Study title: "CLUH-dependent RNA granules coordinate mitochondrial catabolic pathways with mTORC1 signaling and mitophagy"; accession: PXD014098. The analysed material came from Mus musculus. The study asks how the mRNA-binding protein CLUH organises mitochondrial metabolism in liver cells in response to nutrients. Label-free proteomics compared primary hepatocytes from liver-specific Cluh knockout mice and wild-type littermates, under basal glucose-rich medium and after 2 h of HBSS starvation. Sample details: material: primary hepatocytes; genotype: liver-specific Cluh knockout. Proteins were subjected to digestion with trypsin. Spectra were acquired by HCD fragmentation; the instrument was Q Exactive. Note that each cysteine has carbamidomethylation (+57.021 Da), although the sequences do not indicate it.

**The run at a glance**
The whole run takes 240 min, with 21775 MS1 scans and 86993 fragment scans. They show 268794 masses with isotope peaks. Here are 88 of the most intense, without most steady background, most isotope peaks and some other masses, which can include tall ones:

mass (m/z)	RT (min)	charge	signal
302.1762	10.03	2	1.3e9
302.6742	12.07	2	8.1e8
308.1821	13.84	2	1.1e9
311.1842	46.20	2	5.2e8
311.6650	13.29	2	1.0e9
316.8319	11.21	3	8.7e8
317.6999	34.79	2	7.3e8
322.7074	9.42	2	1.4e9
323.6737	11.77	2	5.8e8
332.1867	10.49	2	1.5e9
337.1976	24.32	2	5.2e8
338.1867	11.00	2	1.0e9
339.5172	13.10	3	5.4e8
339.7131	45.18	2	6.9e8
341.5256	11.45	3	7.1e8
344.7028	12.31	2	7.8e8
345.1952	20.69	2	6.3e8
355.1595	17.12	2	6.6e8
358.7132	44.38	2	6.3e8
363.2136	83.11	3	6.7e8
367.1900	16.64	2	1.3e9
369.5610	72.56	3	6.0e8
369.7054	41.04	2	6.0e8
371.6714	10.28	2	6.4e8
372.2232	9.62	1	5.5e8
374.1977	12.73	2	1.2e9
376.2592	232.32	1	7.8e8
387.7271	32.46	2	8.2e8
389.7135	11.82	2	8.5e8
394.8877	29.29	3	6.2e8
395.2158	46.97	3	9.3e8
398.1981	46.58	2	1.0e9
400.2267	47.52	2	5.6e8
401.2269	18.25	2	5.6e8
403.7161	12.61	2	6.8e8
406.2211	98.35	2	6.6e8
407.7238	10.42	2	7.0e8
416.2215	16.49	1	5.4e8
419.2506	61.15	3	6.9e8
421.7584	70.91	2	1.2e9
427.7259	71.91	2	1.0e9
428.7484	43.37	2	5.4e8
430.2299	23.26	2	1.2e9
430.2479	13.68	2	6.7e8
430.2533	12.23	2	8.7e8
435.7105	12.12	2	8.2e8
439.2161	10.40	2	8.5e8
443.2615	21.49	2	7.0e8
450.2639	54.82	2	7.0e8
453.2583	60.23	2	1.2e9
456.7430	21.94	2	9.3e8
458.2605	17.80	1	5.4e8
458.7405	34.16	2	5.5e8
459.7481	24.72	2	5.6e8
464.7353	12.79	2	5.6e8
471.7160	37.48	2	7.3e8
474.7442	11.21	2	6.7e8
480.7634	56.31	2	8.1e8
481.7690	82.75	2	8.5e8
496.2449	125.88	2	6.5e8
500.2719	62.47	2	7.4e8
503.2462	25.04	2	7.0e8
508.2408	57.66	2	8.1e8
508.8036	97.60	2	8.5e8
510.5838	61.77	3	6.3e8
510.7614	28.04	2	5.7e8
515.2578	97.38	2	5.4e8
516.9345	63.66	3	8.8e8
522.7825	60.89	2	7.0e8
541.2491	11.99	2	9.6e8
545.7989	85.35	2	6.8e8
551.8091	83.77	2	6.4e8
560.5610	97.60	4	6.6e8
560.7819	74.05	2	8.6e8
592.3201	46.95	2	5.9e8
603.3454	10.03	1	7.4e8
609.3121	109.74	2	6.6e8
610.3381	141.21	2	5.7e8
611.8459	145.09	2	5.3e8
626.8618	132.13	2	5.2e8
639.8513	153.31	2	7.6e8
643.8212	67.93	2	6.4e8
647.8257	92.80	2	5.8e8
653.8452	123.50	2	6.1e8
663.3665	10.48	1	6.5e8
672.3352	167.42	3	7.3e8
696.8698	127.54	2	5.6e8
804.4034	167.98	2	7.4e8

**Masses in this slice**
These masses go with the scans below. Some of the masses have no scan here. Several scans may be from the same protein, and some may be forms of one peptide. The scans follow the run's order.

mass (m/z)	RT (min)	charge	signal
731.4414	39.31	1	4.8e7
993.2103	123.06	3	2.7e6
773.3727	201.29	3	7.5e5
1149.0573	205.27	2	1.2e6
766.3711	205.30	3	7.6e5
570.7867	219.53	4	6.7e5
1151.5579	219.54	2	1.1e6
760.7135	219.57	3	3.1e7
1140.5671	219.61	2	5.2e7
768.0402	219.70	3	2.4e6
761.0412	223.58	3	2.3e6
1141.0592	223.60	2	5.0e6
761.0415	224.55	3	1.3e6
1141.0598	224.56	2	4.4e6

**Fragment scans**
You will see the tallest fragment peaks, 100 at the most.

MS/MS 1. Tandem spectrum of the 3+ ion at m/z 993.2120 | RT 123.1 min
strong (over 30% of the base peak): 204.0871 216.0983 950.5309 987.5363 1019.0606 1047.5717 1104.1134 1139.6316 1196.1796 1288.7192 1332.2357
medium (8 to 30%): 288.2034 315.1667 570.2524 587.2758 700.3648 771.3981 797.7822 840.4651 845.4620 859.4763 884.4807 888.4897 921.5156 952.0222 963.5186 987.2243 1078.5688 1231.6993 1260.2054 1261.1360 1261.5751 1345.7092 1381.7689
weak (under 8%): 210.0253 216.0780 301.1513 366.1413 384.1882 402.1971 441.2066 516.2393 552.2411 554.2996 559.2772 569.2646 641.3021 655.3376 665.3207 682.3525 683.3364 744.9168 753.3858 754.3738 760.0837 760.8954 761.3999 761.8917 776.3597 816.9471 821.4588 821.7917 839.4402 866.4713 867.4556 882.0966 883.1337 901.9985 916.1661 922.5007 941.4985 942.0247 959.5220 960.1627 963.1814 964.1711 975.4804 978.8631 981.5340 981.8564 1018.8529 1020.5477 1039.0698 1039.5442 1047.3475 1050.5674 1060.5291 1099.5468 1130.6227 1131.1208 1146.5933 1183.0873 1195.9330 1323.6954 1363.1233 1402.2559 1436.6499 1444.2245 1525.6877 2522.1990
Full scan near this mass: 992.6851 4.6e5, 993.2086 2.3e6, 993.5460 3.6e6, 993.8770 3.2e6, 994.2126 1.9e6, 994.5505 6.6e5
Assignments: b2 216.10, y2 288.20, int(NVS) 301.15, b3 315.17, b4-H2O 384.19, b4 402.20, b5-H2O 441.21, b6 516.24, y4 554.30, b7-H2O 569.26, b7-NH3 570.25, b7 587.28, b8-H2O 682.35, b8-NH3 683.34, b8 700.36, y13^2+ 744.92, b9-H2O 753.39, b9-NH3 754.37, b9 771.40, y15^2+ 816.95, y16^2+ 845.46, b10-H2O 866.47, b10-NH3 867.46, b10 884.48, y27^3+ 888.49, y17^2+ 902.00, y28^3+ 921.52, b11 941.50, y18-NH3^2+ 942.02, y18^2+ 950.53, b21^2+ 952.02, y29^3+ 959.52, p-NH3^3+ 987.54, y19^2+ 1019.06, y20-NH3^2+ 1039.07, y20^2+ 1047.57, a12 1050.57, b12 1078.57, y21^2+ 1104.11, y22-H2O^2+ 1130.62, y22-NH3^2+ 1131.12, y22^2+ 1139.63, y23^2+ 1196.18, y24^2+ 1231.70, y25^2+ 1260.21, b14 1288.72, y27-NH3^2+ 1323.70, y27^2+ 1332.24, b15 1345.71, y28^2+ 1381.77, b29^2+ 1402.26
Possible identities:
1. TNVSGGAIALGHPLGGSGSRITAHLVHELR	0.99
Protein: 3-ketoacyl-CoA thiolase, mitochondrial (Acaa2, Q8BWT1)

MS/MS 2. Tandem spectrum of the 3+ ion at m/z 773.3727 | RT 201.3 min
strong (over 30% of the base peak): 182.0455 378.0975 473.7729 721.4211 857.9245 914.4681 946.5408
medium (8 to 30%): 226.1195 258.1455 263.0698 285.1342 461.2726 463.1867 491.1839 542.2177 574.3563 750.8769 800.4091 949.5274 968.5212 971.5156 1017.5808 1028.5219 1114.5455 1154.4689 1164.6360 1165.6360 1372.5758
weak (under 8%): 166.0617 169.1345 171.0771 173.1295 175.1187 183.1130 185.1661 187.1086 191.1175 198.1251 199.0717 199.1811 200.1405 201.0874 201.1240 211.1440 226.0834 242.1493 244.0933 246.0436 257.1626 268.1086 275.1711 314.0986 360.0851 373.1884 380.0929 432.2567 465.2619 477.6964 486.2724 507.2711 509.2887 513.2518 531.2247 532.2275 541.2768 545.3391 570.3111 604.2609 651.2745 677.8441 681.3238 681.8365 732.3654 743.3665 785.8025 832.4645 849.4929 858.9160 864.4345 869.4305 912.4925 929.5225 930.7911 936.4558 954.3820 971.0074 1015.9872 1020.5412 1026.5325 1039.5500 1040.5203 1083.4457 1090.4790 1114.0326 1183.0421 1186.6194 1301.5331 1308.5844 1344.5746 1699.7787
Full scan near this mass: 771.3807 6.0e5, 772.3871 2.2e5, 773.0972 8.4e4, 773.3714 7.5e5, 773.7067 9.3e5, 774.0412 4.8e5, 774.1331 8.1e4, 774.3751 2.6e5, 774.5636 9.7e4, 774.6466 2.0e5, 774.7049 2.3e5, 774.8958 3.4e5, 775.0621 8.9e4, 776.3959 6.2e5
Assignments: int(LS-CO) 173.13, int(LS-H2O) 183.11, int(SV) 187.11, int(PQ-CO) 198.13, b2-CH4SO 199.07, int(LS) 201.12, int(PQ) 226.12, y2-H2O 257.16, y2-NH3 258.15, b2 263.07, y2 275.17, b3-CH4SO 314.10, b3-H2O 360.09, int(PQF) 373.19, b3 378.10, y4 461.27, a4 463.19, y8-NH3^2+ 465.26, y8^2+ 473.77, int(PQFL) 486.27, b4 491.18, y9^2+ 509.29, y5 574.36, b5 604.26, y6 721.42, y13^2+ 750.88, y14^2+ 800.41, y7-NH3 832.46, y7 849.49, y15^2+ 857.92, y16^2+ 914.47, y8-NH3 929.52, y8 946.54, y17^2+ 971.01, y9 1017.58, y18^2+ 1028.52, b9 1083.45, b10 1154.47, y10 1164.64, y10 iso1 1165.64, b11 1301.53, a12 1344.57, b12 1372.58
Possible identities:
1. DM[Oxidation]DLIDVNEAFAPQFLSVQK and a sodium ion in place of a proton (+21.982 Da), position not fixed by the fragments	0.90
Protein: 3-ketoacyl-CoA thiolase, mitochondrial (Acaa2, Q8BWT1)

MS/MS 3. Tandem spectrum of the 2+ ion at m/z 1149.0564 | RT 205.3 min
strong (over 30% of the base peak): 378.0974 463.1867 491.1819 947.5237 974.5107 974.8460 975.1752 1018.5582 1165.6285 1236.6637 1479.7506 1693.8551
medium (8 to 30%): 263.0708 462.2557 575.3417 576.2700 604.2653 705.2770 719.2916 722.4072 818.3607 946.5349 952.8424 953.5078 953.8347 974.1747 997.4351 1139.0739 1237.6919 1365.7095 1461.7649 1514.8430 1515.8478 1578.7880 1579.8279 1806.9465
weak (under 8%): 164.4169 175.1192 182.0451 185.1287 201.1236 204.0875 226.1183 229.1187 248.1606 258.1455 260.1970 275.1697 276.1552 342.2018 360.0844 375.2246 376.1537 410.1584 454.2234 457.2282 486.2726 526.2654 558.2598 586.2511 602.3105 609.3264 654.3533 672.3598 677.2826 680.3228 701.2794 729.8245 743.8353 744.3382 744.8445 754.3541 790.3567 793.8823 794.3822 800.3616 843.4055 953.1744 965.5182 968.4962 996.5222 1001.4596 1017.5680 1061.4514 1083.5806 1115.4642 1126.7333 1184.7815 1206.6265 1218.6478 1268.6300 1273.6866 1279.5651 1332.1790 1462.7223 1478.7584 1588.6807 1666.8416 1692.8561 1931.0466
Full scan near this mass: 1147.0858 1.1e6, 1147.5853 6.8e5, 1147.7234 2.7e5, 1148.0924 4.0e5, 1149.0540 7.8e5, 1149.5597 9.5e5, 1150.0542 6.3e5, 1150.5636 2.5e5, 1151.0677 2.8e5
Compared with scan 2, the neutral mass is about 21.00 Da lighter. Recurring here: that scan's b2, b3, b4 and b5.
Assignments: int(LS) 201.12, int(PQ) 226.12, int(DL) 229.12, y2-H2O 258.15, b2 263.07, y2 276.16, int(DLI) 342.20, b3-H2O 360.08, y3 375.22, int(M[Oxidation]DL) 376.15, b3 378.10, int(DLID) 457.23, y4 462.26, a4 463.19, int(PQFL) 486.27, b4 491.18, y5 575.34, a5 576.27, b5-H2O 586.25, b5 604.27, b6-H2O 701.28, b6 719.29, y6 722.41, b7 818.36, y8 947.52, y9 1018.56, b9 1061.45, b10-NH3 1115.46, y10 1165.63, y11-H2O 1218.65, y11 1236.66, b11 1279.57, y12 1365.71, y13-NH3 1462.72, y13 1479.75, y15 1693.86, y16 1806.95
Possible identities:
1. DM[Oxidation]DLIDVNEAFAPQFLSVQ[Deamidated]K	0.99
Protein: 3-ketoacyl-CoA thiolase, mitochondrial (Acaa2, Q8BWT1)

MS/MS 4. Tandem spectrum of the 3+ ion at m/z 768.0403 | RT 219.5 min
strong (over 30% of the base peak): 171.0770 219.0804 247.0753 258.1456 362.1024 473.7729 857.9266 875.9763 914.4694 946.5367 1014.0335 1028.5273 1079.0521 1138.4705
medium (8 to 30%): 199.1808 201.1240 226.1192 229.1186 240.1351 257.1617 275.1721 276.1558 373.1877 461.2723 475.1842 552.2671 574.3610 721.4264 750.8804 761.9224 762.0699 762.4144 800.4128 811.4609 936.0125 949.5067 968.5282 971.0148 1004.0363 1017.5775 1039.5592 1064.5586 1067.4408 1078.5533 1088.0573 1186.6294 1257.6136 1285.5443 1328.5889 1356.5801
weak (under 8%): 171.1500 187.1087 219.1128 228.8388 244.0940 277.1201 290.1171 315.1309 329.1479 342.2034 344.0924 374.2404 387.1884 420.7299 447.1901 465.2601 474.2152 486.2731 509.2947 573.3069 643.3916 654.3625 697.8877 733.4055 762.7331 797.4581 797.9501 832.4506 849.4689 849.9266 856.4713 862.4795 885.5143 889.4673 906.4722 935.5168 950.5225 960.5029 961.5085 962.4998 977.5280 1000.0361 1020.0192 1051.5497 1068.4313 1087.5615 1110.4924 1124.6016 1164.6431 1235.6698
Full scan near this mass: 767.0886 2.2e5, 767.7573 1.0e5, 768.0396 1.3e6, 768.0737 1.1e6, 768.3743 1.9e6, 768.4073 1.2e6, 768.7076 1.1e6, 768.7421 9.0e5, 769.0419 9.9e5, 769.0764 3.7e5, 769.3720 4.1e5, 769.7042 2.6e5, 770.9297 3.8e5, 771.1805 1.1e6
Compared with scan 2, this peptide measures about 16.00 Da lighter. The peaks in common include scan 2's y9^2+, y10, y13^2+, y14^2+, y15^2+, y16^2+, y17^2+ and y18^2+. Moved by the same mass: scan 2's b2 to 247.08, b3 to 362.10, b4 to 475.18, b9 to 1067.44, b10 to 1138.47.
Assignments: int(SV) 187.11, int(LS) 201.12, a2 219.08, int(AF) 219.11, int(PQ) 226.12, int(DL) 229.12, b2 247.08, y2-H2O 257.16, y2-NH3 258.15, y2 275.17, int(DVN) 329.15, int(DLI) 342.20, b3-H2O 344.09, b3 362.10, int(PQF) 373.19, y3 374.24, a4 447.19, y4 461.27, y8-NH3^2+ 465.26, y8^2+ 473.77, b4 475.18, int(PQFL) 486.27, y9^2+ 509.29, int(PQFLS) 573.31, y5 574.36, y6 721.43, y13^2+ 750.88, y14^2+ 800.41, y7-NH3 832.45, y15^2+ 857.93, y16^2+ 914.47, y8 946.54, y17-NH3^2+ 962.50, y17^2+ 971.01, y9 1017.58, y18-NH3^2+ 1020.02, y18^2+ 1028.53, b9 1067.44, b10 1138.47, y10 1164.64, y11 1235.67, b11 1285.54, a12 1328.59, b12 1356.58
Possible identities:
1. DMDLIDVNEAFAPQFLSVQK with a sodium ion in place of a proton (+21.982 Da) (unlocalised)	0.90
Protein: 3-ketoacyl-CoA thiolase, mitochondrial (Acaa2, Q8BWT1)

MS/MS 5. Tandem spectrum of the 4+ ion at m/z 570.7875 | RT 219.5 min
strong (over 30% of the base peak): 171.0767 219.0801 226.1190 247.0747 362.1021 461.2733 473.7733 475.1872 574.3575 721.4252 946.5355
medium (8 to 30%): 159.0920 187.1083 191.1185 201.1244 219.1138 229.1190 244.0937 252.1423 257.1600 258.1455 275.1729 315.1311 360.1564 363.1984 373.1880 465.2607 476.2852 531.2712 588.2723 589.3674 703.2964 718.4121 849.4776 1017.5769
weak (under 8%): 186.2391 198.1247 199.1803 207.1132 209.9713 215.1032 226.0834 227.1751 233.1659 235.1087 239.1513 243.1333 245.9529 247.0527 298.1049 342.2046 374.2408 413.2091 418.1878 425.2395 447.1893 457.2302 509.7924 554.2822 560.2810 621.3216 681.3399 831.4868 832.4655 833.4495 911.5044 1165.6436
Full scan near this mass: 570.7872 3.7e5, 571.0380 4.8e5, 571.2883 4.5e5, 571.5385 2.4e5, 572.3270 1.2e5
Relative to scan 4, the neutral mass is about 21.98 Da lighter. The peaks in common include scan 4's y2, y3, y4, y5, y6, y8, y8^2+ and y9.
Assignments: int(SV) 187.11, int(AF-CO) 191.12, int(PQ-CO) 198.12, int(LI-CO) 199.18, int(LS) 201.12, int(DV) 215.10, a2 219.08, int(AF) 219.11, int(NE-H2O) 226.08, int(PQ) 226.12, int(LI) 227.18, int(DL) 229.12, int(NE) 244.09, b2 247.07, y2-H2O 257.16, y2-NH3 258.15, y2 275.17, int(NEA) 315.13, int(DLI) 342.20, b3 362.10, int(PQF) 373.19, y3 374.24, a4 447.19, int(DLID) 457.23, y4 461.27, y8-NH3^2+ 465.26, y8^2+ 473.77, b4 475.19, y5 574.36, b5 588.27, b6 703.30, y6 721.43, y7-NH3 832.47, y7 849.48, y8 946.54, y9 1017.58
Possible identities:
1. DMDLIDVNEAFAPQFLSVQK	0.99
Protein: 3-ketoacyl-CoA thiolase, mitochondrial (Acaa2, Q8BWT1)

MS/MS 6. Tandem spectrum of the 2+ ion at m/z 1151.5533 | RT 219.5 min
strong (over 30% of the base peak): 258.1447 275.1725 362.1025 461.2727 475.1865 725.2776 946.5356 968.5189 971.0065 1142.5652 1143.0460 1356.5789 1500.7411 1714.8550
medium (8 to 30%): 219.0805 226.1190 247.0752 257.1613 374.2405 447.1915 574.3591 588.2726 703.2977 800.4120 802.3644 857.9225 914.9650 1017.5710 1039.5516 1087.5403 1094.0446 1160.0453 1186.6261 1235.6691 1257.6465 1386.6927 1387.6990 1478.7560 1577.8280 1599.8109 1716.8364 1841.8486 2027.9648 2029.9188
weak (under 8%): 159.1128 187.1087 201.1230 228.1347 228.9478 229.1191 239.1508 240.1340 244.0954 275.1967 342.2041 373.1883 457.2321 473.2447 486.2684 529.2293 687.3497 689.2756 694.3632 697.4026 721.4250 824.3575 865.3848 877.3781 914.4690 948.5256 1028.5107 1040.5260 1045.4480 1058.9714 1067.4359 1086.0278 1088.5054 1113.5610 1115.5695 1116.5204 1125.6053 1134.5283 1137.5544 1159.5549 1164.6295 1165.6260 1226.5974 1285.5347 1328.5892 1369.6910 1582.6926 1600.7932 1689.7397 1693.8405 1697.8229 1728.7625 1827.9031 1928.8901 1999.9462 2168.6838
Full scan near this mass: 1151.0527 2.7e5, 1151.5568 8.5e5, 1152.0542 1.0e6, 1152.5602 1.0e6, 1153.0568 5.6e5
The same neutral mass as scan 4, at another charge and at about the same time. The peaks in common include that scan's y9, y10, y11, y14^2+, y15^2+, y16^2+, y17^2+ and y18^2+.
Assignments: int(SV-CO) 159.11, int(SV) 187.11, int(LS) 201.12, a2 219.08, int(PQ) 226.12, int(VQ) 228.13, int(DL) 229.12, b2 247.08, y2-H2O 257.16, y2-NH3 258.14, y2 275.17, int(DLI) 342.20, b3 362.10, int(PQF) 373.19, y3 374.24, a4 447.19, int(DLID) 457.23, y4 461.27, int(MDLI) 473.24, b4 475.19, int(PQFL) 486.27, y5 574.36, b5 588.27, b6 703.30, y6 721.43, y14^2+ 800.41, b7 802.36, y15^2+ 857.92, y16^2+ 914.47, y8 946.54, y17^2+ 971.01, y9 1017.57, y18^2+ 1028.51, b9 1067.44, y19^2+ 1094.04, p-H2O^2+ 1142.57, p-NH3^2+ 1143.05, y10 1164.63, y10 iso1 1165.63, y11 1235.67, b11 1285.53, a12 1328.59, b12 1356.58, y12-NH3 1369.69, y12 1386.69, y12 iso1 1387.70, y13 1500.74, y14 1599.81, y15-NH3 1697.82, y15 1714.86, b15 1728.76, y16 1827.90, b16 1841.85, b17 1928.89, a18 1999.95, b18 2027.96
Possible identities:
1. DMDLIDVNEAFAPQFLSVQK and a sodium ion in place of a proton (+21.982 Da), position not fixed by the fragments	0.90
Protein: 3-ketoacyl-CoA thiolase, mitochondrial (Acaa2, Q8BWT1)

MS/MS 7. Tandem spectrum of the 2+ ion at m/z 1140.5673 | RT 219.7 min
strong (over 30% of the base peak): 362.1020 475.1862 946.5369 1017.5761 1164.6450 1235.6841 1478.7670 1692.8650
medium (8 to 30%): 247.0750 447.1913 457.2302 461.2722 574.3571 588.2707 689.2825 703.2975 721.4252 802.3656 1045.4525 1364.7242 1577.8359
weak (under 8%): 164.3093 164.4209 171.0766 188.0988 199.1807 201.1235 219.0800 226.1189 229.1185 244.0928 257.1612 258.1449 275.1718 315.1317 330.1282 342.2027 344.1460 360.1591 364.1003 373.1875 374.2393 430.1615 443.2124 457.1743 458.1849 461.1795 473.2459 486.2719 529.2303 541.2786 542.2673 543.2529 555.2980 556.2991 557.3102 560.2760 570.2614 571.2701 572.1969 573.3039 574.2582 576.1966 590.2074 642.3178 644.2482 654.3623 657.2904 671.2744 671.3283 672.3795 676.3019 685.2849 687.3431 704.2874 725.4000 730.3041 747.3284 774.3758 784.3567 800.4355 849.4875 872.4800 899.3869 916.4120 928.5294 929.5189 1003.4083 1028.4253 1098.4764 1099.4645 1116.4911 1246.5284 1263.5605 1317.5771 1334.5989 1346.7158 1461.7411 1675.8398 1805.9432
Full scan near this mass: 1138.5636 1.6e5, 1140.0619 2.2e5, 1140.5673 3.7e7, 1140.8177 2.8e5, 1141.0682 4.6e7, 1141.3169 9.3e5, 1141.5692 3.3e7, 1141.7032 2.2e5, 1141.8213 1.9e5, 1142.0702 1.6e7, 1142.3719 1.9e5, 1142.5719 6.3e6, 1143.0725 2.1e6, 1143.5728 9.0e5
Same neutral mass as scan 5, at another charge and at about the same time. The peaks in common include scan 5's y2, y3, y4, y5, y6, y7, y8 and y9.
Assignments: int(LS) 201.12, a2 219.08, int(PQ) 226.12, int(DL) 229.12, int(NE) 244.09, b2 247.08, y2-H2O 257.16, y2-NH3 258.14, y2 275.17, int(NEA) 315.13, int(DLI) 342.20, int(MDL) 360.16, b3 362.10, int(PQF) 373.19, y3 374.24, a4 447.19, b4-H2O 457.17, int(DLID) 457.23, y4 461.27, int(MDLI) 473.25, b4 475.19, int(PQFL) 486.27, a5 560.28, b5-H2O 570.26, int(PQFLS) 573.30, y5 574.36, b5 588.27, b6-H2O 685.28, b6 703.30, y6 721.43, a7 774.38, b7-H2O 784.36, b7 802.37, y7 849.49, b8-NH3 899.39, b8 916.41, y8-H2O 928.53, y8-NH3 929.52, y8 946.54, y9 1017.58, b9-NH3 1028.43, b9 1045.45, b10-H2O 1098.48, b10-NH3 1099.46, b10 1116.49, y10 1164.65, y11 1235.68, b11-NH3 1246.53, b11 1263.56, b12-NH3 1317.58, b12 1334.60, y12-H2O 1346.72, y12 1364.72, y13-NH3 1461.74, y13 1478.77, y14 1577.84, y15-NH3 1675.84, y15 1692.87, y16 1805.94
Possible identities:
1. DMDLIDVNEAFAPQFLSVQK	0.99
Protein: 3-ketoacyl-CoA thiolase, mitochondrial (Acaa2, Q8BWT1)

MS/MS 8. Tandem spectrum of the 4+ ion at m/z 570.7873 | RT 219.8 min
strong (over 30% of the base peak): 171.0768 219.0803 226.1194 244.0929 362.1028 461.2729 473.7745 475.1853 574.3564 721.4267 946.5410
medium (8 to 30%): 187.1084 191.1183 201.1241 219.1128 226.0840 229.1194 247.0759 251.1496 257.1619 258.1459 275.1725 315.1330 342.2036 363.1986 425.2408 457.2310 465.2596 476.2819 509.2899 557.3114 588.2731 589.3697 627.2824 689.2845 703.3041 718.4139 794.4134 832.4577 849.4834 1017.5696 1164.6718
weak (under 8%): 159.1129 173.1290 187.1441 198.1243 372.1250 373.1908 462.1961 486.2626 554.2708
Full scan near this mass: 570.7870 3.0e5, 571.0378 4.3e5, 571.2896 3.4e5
The same neutral mass as scan 7, at another charge and at about the same time. Recurring here: scan 7's b6, y2, y4, y5, y6, y7, y8 and y9.
Assignments: int(SV-CO) 159.11, int(LS-CO) 173.13, int(SV) 187.11, int(AF-CO) 191.12, int(PQ-CO) 198.12, int(LS) 201.12, a2 219.08, int(AF) 219.11, int(NE-H2O) 226.08, int(PQ) 226.12, int(DL) 229.12, int(NE) 244.09, b2 247.08, y2-H2O 257.16, y2-NH3 258.15, y2 275.17, int(NEA) 315.13, int(DLI) 342.20, b3 362.10, int(PQF) 373.19, y7^2+ 425.24, int(DLID) 457.23, y4 461.27, int(NEAF) 462.20, y8-NH3^2+ 465.26, y8^2+ 473.77, b4 475.19, y9^2+ 509.29, y5 574.36, b5 588.27, b6 703.30, y6 721.43, y7-NH3 832.46, y7 849.48, y8 946.54, y9 1017.57
Possible identities:
1. DMDLIDVNEAFAPQFLSVQK	0.99
Protein: 3-ketoacyl-CoA thiolase, mitochondrial (Acaa2, Q8BWT1)

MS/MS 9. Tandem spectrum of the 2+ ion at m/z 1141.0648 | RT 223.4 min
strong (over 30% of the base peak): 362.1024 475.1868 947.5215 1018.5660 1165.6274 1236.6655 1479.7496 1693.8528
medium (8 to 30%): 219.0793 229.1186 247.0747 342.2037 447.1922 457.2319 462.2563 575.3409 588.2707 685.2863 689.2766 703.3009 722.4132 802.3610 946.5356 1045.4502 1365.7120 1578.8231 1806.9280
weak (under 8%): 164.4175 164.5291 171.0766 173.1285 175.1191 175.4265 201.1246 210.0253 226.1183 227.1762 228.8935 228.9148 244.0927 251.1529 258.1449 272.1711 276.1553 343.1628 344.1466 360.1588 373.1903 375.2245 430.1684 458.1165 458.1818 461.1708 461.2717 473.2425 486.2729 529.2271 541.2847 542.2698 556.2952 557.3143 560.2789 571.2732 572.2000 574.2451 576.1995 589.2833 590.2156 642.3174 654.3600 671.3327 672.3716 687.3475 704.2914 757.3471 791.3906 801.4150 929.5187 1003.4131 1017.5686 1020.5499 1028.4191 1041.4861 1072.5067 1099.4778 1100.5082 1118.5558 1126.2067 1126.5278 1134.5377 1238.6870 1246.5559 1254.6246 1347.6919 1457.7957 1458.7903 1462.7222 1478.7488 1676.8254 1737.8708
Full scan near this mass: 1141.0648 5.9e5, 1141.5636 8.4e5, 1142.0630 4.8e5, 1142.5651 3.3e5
Compared with scan 5, this peptide measures about 0.99 Da heavier. Shared peaks include scan 5's b2, b3, b4, b5 and b6. Shifted by that mass: scan 5's y3 to 375.22, y4 to 462.26, y5 to 575.34, y6 to 722.41, y8 to 947.52.
Assignments: int(LS-CO) 173.13, int(LS) 201.12, a2 219.08, int(PQ) 226.12, int(LI) 227.18, int(DL) 229.12, int(NE) 244.09, b2 247.07, y2-H2O 258.14, y2 276.16, int(DLI) 342.20, int(VNE) 343.16, int(MDL) 360.16, b3 362.10, int(PQF) 373.19, y3 375.22, a4 447.19, int(DLID) 457.23, y4 462.26, int(MDLI) 473.24, b4 475.19, int(PQFL) 486.27, a5 560.28, y5 575.34, b5 588.27, int(PQFLSV) 672.37, b6-H2O 685.29, b6 703.30, y6 722.41, b7 802.36, y8-H2O 929.52, y8 947.52, y9 1018.57, b9-NH3 1028.42, b9 1045.45, y10 1165.63, y11 1236.67, y12-H2O 1347.69, y12 1365.71, y13-NH3 1462.72, y13 1479.75, y14 1578.82, y15-NH3 1676.83, y15 1693.85, y16 1806.93
Possible identities:
1. DMDLIDVNEAFAPQFLSVQ[Deamidated]K	0.90
Protein: 3-ketoacyl-CoA thiolase, mitochondrial (Acaa2, Q8BWT1)

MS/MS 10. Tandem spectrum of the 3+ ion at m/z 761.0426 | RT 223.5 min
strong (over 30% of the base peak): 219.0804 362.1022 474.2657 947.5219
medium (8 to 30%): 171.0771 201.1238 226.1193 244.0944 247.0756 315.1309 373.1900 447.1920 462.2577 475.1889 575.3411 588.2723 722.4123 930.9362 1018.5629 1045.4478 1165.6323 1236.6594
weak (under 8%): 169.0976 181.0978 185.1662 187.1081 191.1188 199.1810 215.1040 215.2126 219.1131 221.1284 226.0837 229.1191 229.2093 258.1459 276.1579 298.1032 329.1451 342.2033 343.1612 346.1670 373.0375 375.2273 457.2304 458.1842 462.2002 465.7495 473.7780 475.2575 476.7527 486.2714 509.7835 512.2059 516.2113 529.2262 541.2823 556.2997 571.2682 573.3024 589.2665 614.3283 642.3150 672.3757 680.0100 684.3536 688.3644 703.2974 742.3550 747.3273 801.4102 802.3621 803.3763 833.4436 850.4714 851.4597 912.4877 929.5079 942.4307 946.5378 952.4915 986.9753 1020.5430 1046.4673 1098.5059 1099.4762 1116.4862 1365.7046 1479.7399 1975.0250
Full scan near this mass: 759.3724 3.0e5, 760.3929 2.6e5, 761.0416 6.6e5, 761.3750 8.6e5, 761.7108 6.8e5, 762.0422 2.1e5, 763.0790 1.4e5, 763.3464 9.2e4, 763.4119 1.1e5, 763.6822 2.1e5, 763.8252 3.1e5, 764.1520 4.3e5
Same neutral mass as scan 9, at another charge and at about the same time. Shared peaks include that scan's y5, y6, y8, y9, y10, y11, y12 and y13.
Assignments: int(AP) 169.10, int(SV) 187.11, int(AF-CO) 191.12, int(LS) 201.12, int(DV) 215.10, a2 219.08, int(AF) 219.11, int(NE-H2O) 226.08, int(PQ) 226.12, int(DL) 229.12, int(NE) 244.09, b2 247.08, y2-H2O 258.15, y2 276.16, int(NEA) 315.13, int(DVN) 329.15, int(DLI) 342.20, int(VNE) 343.16, b3 362.10, int(PQF) 373.19, y3 375.23, a4 447.19, int(DLID) 457.23, int(NEAF) 462.20, y4 462.26, y8-NH3^2+ 465.75, y8^2+ 474.27, b4 475.19, int(PQFL) 486.27, y9^2+ 509.78, int(PQFLS) 573.30, y5 575.34, b5 588.27, int(PQFLSV) 672.38, b6 703.30, y6 722.41, b7 802.36, y7-NH3 833.44, y7 850.47, y8-H2O 929.51, y8 947.52, y9 1018.56, b9 1045.45, b10-NH3 1099.48, b10 1116.49, y10 1165.63, y11 1236.66, y12 1365.70, y13 1479.74
Possible identities:
1. DMDLIDVNEAFAPQFLSVQ[Deamidated]K	0.99
Protein: 3-ketoacyl-CoA thiolase, mitochondrial (Acaa2, Q8BWT1)

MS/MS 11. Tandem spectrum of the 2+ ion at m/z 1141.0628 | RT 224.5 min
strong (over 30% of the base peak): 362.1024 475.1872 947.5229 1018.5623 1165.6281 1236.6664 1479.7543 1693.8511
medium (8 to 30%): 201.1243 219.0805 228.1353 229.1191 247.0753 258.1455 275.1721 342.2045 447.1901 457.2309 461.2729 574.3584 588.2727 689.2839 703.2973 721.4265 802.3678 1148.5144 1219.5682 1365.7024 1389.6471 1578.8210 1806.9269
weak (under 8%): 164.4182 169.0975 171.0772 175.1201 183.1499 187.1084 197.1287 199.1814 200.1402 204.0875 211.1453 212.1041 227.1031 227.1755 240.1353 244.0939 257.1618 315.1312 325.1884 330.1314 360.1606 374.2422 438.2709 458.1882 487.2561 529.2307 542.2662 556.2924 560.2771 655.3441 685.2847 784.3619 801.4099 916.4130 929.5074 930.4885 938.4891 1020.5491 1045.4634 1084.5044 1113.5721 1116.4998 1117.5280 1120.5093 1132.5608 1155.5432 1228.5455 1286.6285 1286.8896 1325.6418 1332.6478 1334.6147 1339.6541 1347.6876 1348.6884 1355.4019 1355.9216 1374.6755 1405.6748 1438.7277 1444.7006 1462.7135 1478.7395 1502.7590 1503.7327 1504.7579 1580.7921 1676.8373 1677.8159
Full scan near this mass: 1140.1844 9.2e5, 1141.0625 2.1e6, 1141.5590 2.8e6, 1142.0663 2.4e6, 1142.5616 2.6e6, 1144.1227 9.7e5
Same precursor as scan 9. A modification may sit on another residue here, which would move the fragments between the two sites. Recurring here: scan 9's y9, y10, y11, y12, y13, y14, y15 and y16.
Assignments: int(AP) 169.10, int(SV) 187.11, int(LI-CO) 199.18, int(VQ-CO) 200.14, int(LS) 201.12, a2 219.08, int(PQ[Deamidated]) 227.10, int(LI) 227.18, int(VQ) 228.14, int(DL) 229.12, int(NE) 244.09, b2 247.08, y2-H2O 257.16, y2-NH3 258.15, y2 275.17, int(NEA) 315.13, int(DLI) 342.20, int(MDL) 360.16, b3 362.10, y3 374.24, a4 447.19, int(DLID) 457.23, int(DVNE) 458.19, y4 461.27, b4 475.19, int(PQ[Deamidated]FL) 487.26, a5 560.28, y5 574.36, b5 588.27, b6-H2O 685.28, b6 703.30, y6 721.43, b7-H2O 784.36, b7 802.37, b8 916.41, y8-H2O 929.51, y8-NH3 930.49, y8 947.52, y9 1018.56, b9 1045.46, b10 1116.50, y10 1165.63, y11 1236.67, y12-H2O 1347.69, y12-NH3 1348.69, y12 1365.70, y13-NH3 1462.71, y13 1479.75, y14 1578.82, y15 1693.85, y16 1806.93
Possible identities:
1. DMDLIDVNEAFAPQ[Deamidated]FLSVQK	0.98
Protein: 3-ketoacyl-CoA thiolase, mitochondrial (Acaa2, Q8BWT1)

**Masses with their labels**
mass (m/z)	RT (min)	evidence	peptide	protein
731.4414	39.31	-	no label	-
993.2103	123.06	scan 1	TNVSGGAIALGHPLGGSGSRITAHLVHELR	Acaa2
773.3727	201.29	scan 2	DM[Oxidation]DLIDVNEAFAPQFLSVQK plus a sodium ion in place of a proton (+21.982 Da), site not determined	Acaa2
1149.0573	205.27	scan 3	DM[Oxidation]DLIDVNEAFAPQFLSVQ[Deamidated]K	Acaa2
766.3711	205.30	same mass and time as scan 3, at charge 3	DM[Oxidation]DLIDVNEAFAPQFLSVQ[Deamidated]K	Acaa2
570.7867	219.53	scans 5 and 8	DMDLIDVNEAFAPQFLSVQK	Acaa2
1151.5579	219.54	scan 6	DMDLIDVNEAFAPQFLSVQK, carrying a sodium ion in place of a proton (+21.982 Da) at an undetermined site	Acaa2
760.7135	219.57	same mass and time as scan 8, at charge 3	DMDLIDVNEAFAPQFLSVQK	Acaa2
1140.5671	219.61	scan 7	DMDLIDVNEAFAPQFLSVQK	Acaa2
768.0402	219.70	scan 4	DMDLIDVNEAFAPQFLSVQK plus a sodium ion in place of a proton (+21.982 Da), site not determined	Acaa2
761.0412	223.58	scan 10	DMDLIDVNEAFAPQFLSVQ[Deamidated]K	Acaa2
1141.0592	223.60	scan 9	DMDLIDVNEAFAPQFLSVQ[Deamidated]K	Acaa2
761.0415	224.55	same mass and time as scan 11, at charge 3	DMDLIDVNEAFAPQ[Deamidated]FLSVQK	Acaa2
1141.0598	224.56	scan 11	DMDLIDVNEAFAPQ[Deamidated]FLSVQK	Acaa2

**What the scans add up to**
- Scans 1, 2, 3, 4, 5, 6, 7, 8, 9, 10 and 11: 2 peptides of 3-ketoacyl-CoA thiolase, mitochondrial (Acaa2, Q8BWT1). These scans cover residues 313-332 and 341-370 of its 397 residues.